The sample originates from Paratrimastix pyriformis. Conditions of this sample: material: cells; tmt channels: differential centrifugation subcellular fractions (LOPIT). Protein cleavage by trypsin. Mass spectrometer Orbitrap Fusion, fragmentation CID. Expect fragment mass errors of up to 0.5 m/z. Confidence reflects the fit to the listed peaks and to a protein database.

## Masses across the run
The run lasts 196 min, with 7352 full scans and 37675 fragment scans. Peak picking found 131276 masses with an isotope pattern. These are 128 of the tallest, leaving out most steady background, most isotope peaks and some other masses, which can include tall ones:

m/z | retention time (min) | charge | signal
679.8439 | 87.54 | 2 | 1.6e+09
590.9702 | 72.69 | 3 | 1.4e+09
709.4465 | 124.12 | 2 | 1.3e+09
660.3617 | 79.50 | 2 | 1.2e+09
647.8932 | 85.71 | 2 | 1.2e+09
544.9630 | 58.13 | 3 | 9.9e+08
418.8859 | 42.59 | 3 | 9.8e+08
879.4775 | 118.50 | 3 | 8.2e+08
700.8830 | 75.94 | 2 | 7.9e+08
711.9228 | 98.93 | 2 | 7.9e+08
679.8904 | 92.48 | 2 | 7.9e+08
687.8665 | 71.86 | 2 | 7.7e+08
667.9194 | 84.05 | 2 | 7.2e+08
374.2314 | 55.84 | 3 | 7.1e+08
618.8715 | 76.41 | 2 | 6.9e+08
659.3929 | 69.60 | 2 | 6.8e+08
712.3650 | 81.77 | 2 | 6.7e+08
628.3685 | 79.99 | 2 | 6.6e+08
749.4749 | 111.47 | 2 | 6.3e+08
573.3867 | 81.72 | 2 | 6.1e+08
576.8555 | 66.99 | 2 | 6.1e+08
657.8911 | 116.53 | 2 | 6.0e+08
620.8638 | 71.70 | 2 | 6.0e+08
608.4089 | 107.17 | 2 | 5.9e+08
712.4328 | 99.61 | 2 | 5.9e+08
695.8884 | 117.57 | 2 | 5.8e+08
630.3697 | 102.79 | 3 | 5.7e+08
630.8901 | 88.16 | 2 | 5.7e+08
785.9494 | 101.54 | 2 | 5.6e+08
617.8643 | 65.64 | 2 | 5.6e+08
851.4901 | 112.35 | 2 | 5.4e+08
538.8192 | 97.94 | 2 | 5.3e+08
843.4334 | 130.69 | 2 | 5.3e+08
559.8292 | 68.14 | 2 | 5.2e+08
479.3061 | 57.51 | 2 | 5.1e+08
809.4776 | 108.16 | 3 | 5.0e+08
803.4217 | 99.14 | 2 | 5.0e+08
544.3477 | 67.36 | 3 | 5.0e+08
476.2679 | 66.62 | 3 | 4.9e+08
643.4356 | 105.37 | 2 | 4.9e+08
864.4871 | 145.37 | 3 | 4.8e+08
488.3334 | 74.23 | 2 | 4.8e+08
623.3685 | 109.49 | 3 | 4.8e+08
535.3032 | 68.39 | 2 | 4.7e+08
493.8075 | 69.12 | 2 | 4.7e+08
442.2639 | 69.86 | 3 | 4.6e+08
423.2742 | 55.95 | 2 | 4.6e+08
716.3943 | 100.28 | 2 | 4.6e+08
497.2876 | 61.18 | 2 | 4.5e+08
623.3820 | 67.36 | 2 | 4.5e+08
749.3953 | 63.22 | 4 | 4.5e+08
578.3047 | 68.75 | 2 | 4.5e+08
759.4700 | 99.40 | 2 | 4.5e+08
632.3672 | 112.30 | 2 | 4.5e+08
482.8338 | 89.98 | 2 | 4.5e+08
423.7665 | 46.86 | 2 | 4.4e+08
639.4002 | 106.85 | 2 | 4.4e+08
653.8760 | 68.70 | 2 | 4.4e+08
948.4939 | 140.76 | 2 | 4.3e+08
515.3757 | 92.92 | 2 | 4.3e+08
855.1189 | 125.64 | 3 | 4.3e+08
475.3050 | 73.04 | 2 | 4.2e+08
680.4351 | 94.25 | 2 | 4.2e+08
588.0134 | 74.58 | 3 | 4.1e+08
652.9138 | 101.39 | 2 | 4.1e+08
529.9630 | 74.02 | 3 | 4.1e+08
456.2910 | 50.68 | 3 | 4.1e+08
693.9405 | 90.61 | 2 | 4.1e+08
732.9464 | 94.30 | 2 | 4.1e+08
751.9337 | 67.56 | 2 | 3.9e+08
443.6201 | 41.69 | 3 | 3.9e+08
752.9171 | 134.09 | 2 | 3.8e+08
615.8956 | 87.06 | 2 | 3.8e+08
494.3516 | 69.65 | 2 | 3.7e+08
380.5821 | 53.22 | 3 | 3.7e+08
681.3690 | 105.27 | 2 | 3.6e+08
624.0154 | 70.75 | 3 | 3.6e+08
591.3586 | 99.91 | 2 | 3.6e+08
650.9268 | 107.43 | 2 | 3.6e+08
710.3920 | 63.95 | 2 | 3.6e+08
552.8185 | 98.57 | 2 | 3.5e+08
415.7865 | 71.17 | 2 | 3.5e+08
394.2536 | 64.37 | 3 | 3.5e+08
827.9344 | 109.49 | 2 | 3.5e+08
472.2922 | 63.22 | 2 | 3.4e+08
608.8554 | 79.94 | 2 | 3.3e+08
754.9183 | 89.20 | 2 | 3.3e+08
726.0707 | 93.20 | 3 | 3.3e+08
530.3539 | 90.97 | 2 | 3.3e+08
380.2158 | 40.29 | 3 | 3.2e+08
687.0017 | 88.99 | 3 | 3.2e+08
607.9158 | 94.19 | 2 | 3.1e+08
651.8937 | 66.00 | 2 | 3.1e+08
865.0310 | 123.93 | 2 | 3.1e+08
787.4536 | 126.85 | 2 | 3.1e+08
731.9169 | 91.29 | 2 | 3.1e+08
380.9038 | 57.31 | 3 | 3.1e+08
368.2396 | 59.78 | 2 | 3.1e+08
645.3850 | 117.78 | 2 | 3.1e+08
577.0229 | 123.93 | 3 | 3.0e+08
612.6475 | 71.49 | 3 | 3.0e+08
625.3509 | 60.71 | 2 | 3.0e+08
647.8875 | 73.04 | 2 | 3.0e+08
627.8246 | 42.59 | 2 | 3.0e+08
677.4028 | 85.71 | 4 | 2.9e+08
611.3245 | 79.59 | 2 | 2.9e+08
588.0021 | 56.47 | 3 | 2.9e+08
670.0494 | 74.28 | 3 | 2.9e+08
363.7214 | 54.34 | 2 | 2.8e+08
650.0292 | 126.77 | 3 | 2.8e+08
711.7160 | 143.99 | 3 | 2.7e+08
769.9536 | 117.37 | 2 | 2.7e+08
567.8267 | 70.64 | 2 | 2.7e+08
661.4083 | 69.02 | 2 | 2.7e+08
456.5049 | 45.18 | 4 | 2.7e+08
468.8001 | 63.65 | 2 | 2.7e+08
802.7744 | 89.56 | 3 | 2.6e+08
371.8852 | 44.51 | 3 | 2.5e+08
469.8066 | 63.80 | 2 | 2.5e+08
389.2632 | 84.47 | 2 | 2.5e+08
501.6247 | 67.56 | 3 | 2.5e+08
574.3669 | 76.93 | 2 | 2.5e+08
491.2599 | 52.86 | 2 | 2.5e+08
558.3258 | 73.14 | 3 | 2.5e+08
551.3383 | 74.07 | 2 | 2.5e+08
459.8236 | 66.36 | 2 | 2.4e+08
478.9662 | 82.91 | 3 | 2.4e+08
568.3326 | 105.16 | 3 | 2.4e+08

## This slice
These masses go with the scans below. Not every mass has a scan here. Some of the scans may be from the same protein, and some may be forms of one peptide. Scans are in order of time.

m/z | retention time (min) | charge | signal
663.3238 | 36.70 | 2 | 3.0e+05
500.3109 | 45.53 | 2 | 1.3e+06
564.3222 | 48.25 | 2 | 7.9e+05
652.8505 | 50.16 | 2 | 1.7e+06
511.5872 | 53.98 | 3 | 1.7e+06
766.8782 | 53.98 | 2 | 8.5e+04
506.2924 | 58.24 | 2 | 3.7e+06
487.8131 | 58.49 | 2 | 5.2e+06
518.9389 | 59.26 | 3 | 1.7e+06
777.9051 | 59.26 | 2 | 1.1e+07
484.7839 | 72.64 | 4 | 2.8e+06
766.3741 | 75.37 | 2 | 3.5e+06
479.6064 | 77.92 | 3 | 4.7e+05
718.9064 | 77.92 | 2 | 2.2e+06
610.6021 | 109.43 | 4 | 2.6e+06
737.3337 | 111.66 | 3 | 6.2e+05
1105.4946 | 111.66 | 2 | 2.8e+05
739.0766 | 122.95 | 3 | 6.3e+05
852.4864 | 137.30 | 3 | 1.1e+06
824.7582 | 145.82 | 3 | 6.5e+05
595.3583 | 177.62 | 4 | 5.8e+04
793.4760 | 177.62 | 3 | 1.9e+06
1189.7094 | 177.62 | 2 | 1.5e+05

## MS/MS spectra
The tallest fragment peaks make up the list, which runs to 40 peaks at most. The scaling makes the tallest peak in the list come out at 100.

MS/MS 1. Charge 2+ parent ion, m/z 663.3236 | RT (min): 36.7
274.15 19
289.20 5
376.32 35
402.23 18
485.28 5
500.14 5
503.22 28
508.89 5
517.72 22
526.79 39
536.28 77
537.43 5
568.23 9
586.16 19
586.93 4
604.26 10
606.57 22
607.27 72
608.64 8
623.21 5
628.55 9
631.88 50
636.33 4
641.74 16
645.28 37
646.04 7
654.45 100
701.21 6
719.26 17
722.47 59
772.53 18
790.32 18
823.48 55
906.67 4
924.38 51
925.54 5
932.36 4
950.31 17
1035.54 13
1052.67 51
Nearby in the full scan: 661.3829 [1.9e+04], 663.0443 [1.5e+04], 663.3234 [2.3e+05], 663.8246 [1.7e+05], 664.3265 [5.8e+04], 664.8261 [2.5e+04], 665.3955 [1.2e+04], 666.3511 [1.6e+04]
Fragment matches:
376.32 y1
536.28 y2
607.27 y3
722.47 y4
823.48 y5
924.38 y6
1052.67 y7
526.79 y7 2+
274.15 b2
402.23 b3
503.22 b4
604.26 b5
719.26 b6
790.32 b7
950.31 b8
1035.54 y7-NH3
517.72 y7-H2O 2+
485.28 b4-H2O
586.16 b5-H2O
701.21 b6-H2O
932.36 b8-H2O
654.45 precursor-H2O 2+
537.43 y2 M+1
925.54 y6 M+1
Likeliest peptide: IC[Carbamidomethyl]QTTDAC[Carbamidomethyl]K[TMT6plex] [firm]

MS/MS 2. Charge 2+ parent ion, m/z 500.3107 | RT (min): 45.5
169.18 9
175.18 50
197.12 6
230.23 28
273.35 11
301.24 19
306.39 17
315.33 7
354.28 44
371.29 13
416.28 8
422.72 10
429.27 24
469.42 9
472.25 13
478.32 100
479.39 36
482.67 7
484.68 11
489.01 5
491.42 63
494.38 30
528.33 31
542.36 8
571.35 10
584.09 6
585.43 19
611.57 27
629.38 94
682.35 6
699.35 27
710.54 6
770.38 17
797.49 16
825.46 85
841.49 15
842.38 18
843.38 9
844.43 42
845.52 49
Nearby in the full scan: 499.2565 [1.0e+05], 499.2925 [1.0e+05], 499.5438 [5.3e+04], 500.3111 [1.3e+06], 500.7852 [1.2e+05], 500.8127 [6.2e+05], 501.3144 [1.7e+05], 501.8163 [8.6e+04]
Fragment matches:
175.18 y1
371.29 y3
472.25 y4
571.35 y5
699.35 y6
301.24 b1
429.27 b2
528.33 b3
629.38 b4
825.46 b6
682.35 y6-NH3
273.35 a1
797.49 a6
491.42 precursor-H2O 2+
Likeliest peptide: [TMT6plex]-AQVTPVR [firm]

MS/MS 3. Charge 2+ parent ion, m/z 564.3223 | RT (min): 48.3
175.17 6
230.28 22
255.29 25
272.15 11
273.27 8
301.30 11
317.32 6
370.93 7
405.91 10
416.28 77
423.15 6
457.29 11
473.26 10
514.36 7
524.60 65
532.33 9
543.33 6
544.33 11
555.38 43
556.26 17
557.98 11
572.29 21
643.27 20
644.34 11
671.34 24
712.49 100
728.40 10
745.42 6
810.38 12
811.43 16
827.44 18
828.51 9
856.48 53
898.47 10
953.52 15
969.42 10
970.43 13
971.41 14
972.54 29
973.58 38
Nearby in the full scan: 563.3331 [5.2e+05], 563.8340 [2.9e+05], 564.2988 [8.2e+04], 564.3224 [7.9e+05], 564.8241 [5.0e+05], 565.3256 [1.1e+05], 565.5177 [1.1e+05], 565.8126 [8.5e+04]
Fragment matches:
175.17 y1
272.15 y2
457.29 y4
712.49 y7
827.44 y8
301.30 b1
416.28 b2
473.26 b3
572.29 b4
671.34 b5
728.40 b6
856.48 b7
953.52 b8
810.38 y8-NH3
544.33 a4
555.38 precursor-H2O 2+
828.51 y8 M+1
Likeliest peptide: [TMT6plex]-ADGVVGQPR [firm]

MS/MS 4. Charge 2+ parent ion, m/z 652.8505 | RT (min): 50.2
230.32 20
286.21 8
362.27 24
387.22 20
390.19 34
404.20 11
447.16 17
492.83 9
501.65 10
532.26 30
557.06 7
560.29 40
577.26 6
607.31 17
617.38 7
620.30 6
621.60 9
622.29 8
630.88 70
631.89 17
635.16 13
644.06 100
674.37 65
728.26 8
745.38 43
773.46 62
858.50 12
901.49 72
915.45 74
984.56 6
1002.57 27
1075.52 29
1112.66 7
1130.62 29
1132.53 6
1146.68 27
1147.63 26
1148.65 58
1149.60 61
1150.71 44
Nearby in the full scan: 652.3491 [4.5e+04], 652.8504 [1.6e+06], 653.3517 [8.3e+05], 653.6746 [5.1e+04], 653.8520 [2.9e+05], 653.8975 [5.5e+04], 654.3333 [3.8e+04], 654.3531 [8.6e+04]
Fragment matches:
404.20 y3
532.26 y4
745.38 y6
858.50 y7
915.45 y8
390.19 b1
447.16 b2
560.29 b3
674.37 b4
773.46 b5
901.49 b6
1002.57 b7
1130.62 b8
286.21 y2-NH3
387.22 y3-NH3
728.26 y6-NH3
984.56 b7-H2O
1112.66 b8-H2O
362.27 a1
644.06 precursor-H2O 2+
Likeliest peptide: [TMT6plex]-C[Carbamidomethyl]GINVQTQR [firm]

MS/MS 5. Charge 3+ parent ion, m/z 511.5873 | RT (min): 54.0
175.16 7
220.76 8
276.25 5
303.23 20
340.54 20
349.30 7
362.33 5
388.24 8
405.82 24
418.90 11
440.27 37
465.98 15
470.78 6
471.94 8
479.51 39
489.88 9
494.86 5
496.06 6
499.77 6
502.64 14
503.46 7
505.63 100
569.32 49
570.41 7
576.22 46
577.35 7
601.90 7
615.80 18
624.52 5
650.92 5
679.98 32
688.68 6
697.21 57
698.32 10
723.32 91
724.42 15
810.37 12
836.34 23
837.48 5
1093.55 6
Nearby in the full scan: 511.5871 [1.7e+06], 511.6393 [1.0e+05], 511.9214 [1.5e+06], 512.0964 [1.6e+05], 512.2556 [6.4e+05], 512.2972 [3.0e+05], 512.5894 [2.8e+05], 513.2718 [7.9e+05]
Fragment matches:
175.16 y1
303.23 y2
440.27 y3
220.76 y3 2+
569.32 y4
697.21 y5
349.30 y5 2+
810.37 y6
405.82 y6 2+
479.51 y7 2+
576.22 b3
723.32 b4
836.34 b5
418.90 b5 2+
1093.55 b7
615.80 b8 2+
679.98 b9 2+
340.54 y5-H2O 2+ or y5-NH3 2+
505.63 precursor-H2O 3+
570.41 y4 M+1
577.35 b3 M+1
698.32 y5 M+1
724.42 b4 M+1
837.48 b5 M+1
Likeliest peptide: [TMT6plex]-C[Carbamidomethyl]DAFLQEHQR [firm]

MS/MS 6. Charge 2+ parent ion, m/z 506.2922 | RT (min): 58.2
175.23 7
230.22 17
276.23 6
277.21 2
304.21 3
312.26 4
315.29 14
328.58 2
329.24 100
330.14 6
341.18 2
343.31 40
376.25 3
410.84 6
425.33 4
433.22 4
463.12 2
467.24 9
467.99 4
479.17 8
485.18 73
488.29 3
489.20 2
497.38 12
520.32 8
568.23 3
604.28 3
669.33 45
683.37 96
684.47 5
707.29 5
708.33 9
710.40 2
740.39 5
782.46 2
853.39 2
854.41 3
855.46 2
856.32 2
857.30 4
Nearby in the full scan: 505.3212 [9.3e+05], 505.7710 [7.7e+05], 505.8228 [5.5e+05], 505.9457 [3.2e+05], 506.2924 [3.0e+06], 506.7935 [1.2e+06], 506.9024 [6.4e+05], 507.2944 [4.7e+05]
Fragment matches:
175.23 y1
329.24 y3
669.33 y7
343.31 b1
497.38 b3
683.37 b5
740.39 b6
312.26 y3-NH3
315.29 a1
684.47 b5 M+1
Likeliest peptide: [TMT6plex]-IPGADGPR [fair]

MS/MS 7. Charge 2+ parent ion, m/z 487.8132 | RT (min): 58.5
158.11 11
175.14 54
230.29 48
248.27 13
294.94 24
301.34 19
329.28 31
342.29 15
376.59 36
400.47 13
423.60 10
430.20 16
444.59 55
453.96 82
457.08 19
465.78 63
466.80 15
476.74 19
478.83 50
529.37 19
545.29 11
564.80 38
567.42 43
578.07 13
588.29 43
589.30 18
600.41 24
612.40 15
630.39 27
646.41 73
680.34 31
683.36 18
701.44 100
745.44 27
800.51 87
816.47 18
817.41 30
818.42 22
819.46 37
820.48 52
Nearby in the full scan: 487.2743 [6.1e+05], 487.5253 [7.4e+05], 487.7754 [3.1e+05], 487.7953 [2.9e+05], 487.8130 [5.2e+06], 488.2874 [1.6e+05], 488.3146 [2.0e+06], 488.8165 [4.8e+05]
Fragment matches:
175.14 y1
545.29 y5
646.41 y6
329.28 b1
430.20 b2
529.37 b3
630.39 b4
701.44 b5
800.51 b6
158.11 y1-NH3
612.40 b4-H2O
683.36 b5-H2O
301.34 a1
478.83 precursor-H2O 2+
Likeliest peptide: [TMT6plex]-VTVTAVR [good]

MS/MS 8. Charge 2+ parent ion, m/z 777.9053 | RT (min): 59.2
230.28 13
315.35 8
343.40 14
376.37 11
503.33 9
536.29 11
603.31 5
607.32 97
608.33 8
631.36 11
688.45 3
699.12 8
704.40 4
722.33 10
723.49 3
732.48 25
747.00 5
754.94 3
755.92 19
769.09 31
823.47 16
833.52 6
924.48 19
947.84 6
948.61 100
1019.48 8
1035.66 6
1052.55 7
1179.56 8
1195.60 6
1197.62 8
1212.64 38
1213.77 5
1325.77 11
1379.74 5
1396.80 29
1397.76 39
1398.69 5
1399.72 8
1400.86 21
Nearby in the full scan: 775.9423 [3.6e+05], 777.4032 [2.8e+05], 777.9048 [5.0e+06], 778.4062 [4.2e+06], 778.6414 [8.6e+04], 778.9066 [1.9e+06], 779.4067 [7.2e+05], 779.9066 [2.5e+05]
Against scan 1, this peptide measures about 229.16 Da heavier. Shared peaks include that scan's y1, y2, y3, y4, y5, y6 and y7. Shifted by that mass: that scan's b2 to 503.33, b3 to 631.36, b4 to 732.48, b5 to 833.52, b6 to 948.61.
Fragment matches:
376.37 y1
536.29 y2
607.32 y3
722.33 y4
823.47 y5
924.48 y6
1052.55 y7
1212.64 y8
343.40 b1
503.33 b2
631.36 b3
732.48 b4
833.52 b5
948.61 b6
1019.48 b7
1179.56 b8
1035.66 y7-NH3
1195.60 y8-NH3
315.35 a1
603.31 a3
769.09 precursor-H2O 2+
608.33 y3 M+1
723.49 y4 M+1
1213.77 y8 M+1
Likeliest peptide: [TMT6plex]-IC[Carbamidomethyl]QTTDAC[Carbamidomethyl]K[TMT6plex] [firm]

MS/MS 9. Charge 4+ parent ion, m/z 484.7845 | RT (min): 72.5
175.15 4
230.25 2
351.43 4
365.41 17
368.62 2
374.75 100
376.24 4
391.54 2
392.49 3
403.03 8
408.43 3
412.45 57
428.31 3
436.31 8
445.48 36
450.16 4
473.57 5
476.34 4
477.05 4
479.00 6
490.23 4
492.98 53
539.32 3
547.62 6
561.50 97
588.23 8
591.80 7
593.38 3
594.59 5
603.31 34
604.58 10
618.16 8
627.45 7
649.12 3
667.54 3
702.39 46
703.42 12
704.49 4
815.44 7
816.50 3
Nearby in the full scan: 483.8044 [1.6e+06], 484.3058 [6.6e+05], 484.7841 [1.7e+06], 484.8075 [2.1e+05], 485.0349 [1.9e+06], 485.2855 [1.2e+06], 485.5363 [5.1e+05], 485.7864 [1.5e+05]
Fragment matches:
175.15 y1
490.23 y3
603.31 y4
702.39 y5
815.44 y6
408.43 y6 2+
428.31 b5 2+
492.98 b6 2+
561.50 b7 2+
374.75 b7 3+
412.45 b8 3+
667.54 b9 2+
445.48 b9 3+
588.23 b12 3+
703.42 y5 M+1
816.50 y6 M+1
Likeliest peptide: [TMT6plex]-GGK[TMT6plex]PGEHIVLWER [firm]

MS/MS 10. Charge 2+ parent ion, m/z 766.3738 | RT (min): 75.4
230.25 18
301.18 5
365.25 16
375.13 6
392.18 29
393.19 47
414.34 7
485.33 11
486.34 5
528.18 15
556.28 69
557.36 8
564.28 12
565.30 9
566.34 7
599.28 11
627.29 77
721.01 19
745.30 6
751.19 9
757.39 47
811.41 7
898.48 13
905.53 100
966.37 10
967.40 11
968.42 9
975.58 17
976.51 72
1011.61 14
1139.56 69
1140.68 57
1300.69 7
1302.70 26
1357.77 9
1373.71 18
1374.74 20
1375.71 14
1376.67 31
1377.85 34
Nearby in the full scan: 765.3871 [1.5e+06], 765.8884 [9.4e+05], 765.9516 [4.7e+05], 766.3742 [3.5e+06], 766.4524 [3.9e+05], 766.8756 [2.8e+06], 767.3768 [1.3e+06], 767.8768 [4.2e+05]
Fragment matches:
392.18 y3
905.53 y8
976.51 y9
1139.56 y10
393.19 b1
556.28 b2
627.29 b3
811.41 b5
898.48 b6
1011.61 b7
1300.69 b9
1357.77 b10
375.13 y3-NH3
365.25 a1
528.18 a2
599.28 a3
757.39 precursor-H2O 2+
557.36 b2 M+1
Likeliest peptide: [TMT6plex]-YYAPSSLEC[Carbamidomethyl]GR [firm]

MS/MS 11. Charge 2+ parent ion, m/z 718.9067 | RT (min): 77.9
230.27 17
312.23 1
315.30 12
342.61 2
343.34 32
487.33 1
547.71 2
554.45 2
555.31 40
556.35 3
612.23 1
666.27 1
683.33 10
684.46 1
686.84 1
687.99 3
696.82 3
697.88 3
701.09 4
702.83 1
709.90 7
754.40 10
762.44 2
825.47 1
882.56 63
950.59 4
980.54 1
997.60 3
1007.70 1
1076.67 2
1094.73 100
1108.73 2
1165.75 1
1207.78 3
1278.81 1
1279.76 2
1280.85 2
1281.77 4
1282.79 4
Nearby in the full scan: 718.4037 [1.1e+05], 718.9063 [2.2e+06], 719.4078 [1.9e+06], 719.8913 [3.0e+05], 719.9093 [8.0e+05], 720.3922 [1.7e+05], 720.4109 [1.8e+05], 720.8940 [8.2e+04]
Fragment matches:
487.33 y5
342.61 y7 2+
882.56 y10
997.60 y11
1094.73 y12
343.34 b1
555.31 b3
950.59 b8
1007.70 b9
1108.73 b10
1165.75 b11
315.30 a1
683.33 y7 or b5
754.40 y8 or b6
709.90 precursor-H2O 2+
556.35 b3 M+1
Likeliest peptide: [TMT6plex]-LPDGAAPVGTGPR [firm]

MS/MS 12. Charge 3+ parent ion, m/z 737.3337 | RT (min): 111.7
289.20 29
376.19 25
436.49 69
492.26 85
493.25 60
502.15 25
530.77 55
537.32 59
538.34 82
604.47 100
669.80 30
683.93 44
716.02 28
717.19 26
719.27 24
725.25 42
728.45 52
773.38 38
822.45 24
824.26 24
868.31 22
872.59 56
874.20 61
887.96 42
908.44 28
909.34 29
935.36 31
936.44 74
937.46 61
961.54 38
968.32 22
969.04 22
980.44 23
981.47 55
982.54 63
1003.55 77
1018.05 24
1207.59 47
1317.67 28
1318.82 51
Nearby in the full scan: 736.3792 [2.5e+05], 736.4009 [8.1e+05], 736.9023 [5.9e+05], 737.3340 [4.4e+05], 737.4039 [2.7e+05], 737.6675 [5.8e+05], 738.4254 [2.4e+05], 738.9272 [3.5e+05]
Fragment matches:
289.20 y3
436.49 y4
874.20 y7
502.15 y8 2+
669.80 y11 2+
719.27 y12 2+
773.38 b5
872.59 b6
530.77 b8 2+
887.96 b13 2+
961.54 b14 2+
604.47 y10 2+ or b9 2+
1003.55 b7 or y8
1207.59 y10 or b9
Likeliest peptide: [TMT6plex]-AEQSQVMGFEC[Carbamidomethyl]DYFGGR [good]

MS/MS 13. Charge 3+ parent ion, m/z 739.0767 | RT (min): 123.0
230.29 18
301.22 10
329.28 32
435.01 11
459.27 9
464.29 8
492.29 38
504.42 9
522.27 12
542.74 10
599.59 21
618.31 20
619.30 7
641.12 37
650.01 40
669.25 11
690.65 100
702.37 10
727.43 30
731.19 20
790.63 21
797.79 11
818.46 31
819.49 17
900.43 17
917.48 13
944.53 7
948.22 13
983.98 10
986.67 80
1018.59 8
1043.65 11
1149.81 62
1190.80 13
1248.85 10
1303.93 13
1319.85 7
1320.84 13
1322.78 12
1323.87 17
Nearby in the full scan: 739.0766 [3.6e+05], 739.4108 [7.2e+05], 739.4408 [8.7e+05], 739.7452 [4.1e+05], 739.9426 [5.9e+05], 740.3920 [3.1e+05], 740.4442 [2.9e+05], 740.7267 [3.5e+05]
Fragment matches:
504.42 y4
618.31 y5
731.19 y6
818.46 y7
917.48 y8
1018.59 y9
459.27 b2
230.29 b2 2+
669.25 b4
435.01 b6 2+
542.74 b8 2+
599.59 b9 2+
650.01 b10 2+
641.12 b10-H2O 2+
690.65 b11-H2O 2+
790.63 b13-H2O 2+
900.43 y8-NH3 or b15 2+
619.30 y5 M+1
819.49 y7 M+1
Likeliest peptide: [TMT6plex]-TQPIQATDLTVSLNSLER [good]

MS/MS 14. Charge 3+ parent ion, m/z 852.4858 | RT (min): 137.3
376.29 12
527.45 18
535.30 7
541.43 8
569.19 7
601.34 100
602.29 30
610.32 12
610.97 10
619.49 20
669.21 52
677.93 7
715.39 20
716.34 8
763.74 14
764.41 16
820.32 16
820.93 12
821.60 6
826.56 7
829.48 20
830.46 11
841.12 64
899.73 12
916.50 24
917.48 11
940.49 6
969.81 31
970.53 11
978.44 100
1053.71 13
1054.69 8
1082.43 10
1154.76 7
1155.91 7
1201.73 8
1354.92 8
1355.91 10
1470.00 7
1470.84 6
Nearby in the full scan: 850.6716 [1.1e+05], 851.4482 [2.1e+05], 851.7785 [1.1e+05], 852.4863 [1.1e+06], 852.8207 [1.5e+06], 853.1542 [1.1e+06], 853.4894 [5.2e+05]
Fragment matches:
376.29 y1
601.34 y3
715.39 y4
829.48 y5
916.50 y6
1201.73 y9
541.43 b3
826.56 b6
940.49 b7
1053.71 b8
527.45 b8 2+
1154.76 b9
1354.92 b11
677.93 b11 2+
1470.00 b12
764.41 b13 2+
820.32 b14 2+
978.44 b17 2+
619.49 b10-H2O 2+
669.21 b11-H2O 2+
602.29 y3 M+1
716.34 y4 M+1
830.46 y5 M+1
917.48 y6 M+1
1054.69 b8 M+1
1470.84 b12 M+1
Likeliest peptide: [TMT6plex]-VVLN[Deamidated]GLNLTTVDGLSNNPQK[TMT6plex] [good]

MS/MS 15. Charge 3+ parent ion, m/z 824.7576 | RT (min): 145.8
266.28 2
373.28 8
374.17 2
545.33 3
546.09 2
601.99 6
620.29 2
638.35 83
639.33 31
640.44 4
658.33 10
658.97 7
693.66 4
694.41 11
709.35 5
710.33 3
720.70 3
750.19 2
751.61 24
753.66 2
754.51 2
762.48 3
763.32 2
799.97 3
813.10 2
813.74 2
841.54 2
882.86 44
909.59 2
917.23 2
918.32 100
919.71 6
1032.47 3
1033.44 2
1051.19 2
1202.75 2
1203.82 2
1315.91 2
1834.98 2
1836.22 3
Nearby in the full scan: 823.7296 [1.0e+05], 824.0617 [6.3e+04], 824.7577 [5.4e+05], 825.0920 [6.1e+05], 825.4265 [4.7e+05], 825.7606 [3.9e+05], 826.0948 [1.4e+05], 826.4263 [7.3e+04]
Fragment matches:
373.28 y3
638.35 y6
709.35 y7
762.48 b5
545.33 b8 2+
1202.75 b9
601.99 b9 2+
1315.91 b10
658.33 b10 2+
751.61 b12 2+
882.86 b14 2+
1834.98 b15
918.32 b15 2+
374.17 y3 M+1
639.33 y6 M+1
710.33 y7 M+1
763.32 b5 M+1
Likeliest peptide: [TMT6plex]-NFEAAQQALLADMMAPPAPTR [good]

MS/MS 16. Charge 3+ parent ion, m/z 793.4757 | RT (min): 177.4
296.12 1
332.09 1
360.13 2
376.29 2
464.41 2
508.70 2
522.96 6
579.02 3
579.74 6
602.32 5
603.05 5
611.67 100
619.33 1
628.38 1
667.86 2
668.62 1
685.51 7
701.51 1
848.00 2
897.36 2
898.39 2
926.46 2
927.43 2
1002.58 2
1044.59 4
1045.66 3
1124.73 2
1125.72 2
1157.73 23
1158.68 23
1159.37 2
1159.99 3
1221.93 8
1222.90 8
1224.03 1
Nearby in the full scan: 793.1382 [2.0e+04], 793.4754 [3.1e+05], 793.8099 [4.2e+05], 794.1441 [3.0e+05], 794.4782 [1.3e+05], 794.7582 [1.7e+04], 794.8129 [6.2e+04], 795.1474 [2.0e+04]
Fragment matches:
926.46 y6
1124.73 y8
1221.93 y9
611.67 y9 2+
685.51 b4
1044.59 b7
522.96 b7 2+
1157.73 b8
602.32 y9-H2O 2+
1045.66 b7 M+1
1125.72 y8 M+1
1222.90 y9 M+1
Likeliest peptide: [TMT6plex]-DNLLPDFLPPTPLLNLK[TMT6plex] [firm]

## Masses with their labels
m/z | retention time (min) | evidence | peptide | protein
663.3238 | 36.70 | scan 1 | IC[Carbamidomethyl]QTTDAC[Carbamidomethyl]K[TMT6plex] | Uncharacterized protein (A0ABQ8UEA1)
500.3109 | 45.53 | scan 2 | [TMT6plex]-AQVTPVR | Microtubule-associated protein (A0ABQ8UT06)
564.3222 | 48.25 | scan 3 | [TMT6plex]-ADGVVGQPR | Microtubule-associated protein (A0ABQ8UT06)
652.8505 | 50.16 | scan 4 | [TMT6plex]-C[Carbamidomethyl]GINVQTQR | Ubiquitin carboxyl-terminal hydrolase (A0ABQ8UTS0)
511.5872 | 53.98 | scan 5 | [TMT6plex]-C[Carbamidomethyl]DAFLQEHQR | Microtubule-associated protein (A0ABQ8UT06)
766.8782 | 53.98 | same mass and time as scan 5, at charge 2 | [TMT6plex]-C[Carbamidomethyl]DAFLQEHQR | Microtubule-associated protein (A0ABQ8UT06)
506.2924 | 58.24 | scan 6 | [TMT6plex]-IPGADGPR (uncertain) | Microtubule-associated protein (A0ABQ8UT06), if the peptide is right
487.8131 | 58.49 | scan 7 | [TMT6plex]-VTVTAVR | Microtubule-associated protein (A0ABQ8UT06)
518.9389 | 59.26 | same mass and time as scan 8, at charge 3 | [TMT6plex]-IC[Carbamidomethyl]QTTDAC[Carbamidomethyl]K[TMT6plex] | Uncharacterized protein (A0ABQ8UEA1)
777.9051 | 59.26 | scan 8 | [TMT6plex]-IC[Carbamidomethyl]QTTDAC[Carbamidomethyl]K[TMT6plex] | Uncharacterized protein (A0ABQ8UEA1)
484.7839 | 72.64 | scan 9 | [TMT6plex]-GGK[TMT6plex]PGEHIVLWER | Microtubule-associated protein (A0ABQ8UT06)
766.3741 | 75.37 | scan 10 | [TMT6plex]-YYAPSSLEC[Carbamidomethyl]GR | Microtubule-associated protein (A0ABQ8UT06)
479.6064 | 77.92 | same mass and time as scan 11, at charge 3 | [TMT6plex]-LPDGAAPVGTGPR | Microtubule-associated protein (A0ABQ8UT06)
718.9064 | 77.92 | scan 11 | [TMT6plex]-LPDGAAPVGTGPR | Microtubule-associated protein (A0ABQ8UT06)
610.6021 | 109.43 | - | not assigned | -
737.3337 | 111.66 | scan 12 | [TMT6plex]-AEQSQVMGFEC[Carbamidomethyl]DYFGGR | Microtubule-associated protein (A0ABQ8UT06)
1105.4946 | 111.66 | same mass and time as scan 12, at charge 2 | [TMT6plex]-AEQSQVMGFEC[Carbamidomethyl]DYFGGR | Microtubule-associated protein (A0ABQ8UT06)
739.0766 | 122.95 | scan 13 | [TMT6plex]-TQPIQATDLTVSLNSLER | Ubiquitin carboxyl-terminal hydrolase (A0ABQ8UTS0)
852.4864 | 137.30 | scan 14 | [TMT6plex]-VVLN[Deamidated]GLNLTTVDGLSNNPQK[TMT6plex] | Microtubule-associated protein (A0ABQ8UT06)
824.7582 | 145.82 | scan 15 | [TMT6plex]-NFEAAQQALLADMMAPPAPTR | Microtubule-associated protein (A0ABQ8UT06)
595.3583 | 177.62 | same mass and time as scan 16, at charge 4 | [TMT6plex]-DNLLPDFLPPTPLLNLK[TMT6plex] | Microtubule-associated protein (A0ABQ8UT06)
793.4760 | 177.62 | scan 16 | [TMT6plex]-DNLLPDFLPPTPLLNLK[TMT6plex] | Microtubule-associated protein (A0ABQ8UT06)
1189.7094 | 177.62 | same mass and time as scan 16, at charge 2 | [TMT6plex]-DNLLPDFLPPTPLLNLK[TMT6plex] | Microtubule-associated protein (A0ABQ8UT06)

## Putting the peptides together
- Scans 2, 3, 5, 7, 9, 10, 11, 12, 14, 15 and 16: 11 peptides of Microtubule-associated protein (PAPYR_2666, A0ABQ8UT06). These scans cover residues 50-69, 77-93, 275-284, 650-666, 847-857, 868-876, 1341-1353, 1377-1383, 1443-1455, 1565-1571 and 1715-1735 of its 1735 residues. Scan 6 may belong here too.
- Scans 4 and 13: 2 peptides of Ubiquitin carboxyl-terminal hydrolase (PAPYR_1469, A0ABQ8UTS0). These scans cover residues 272-280 and 427-444 of its 849 residues.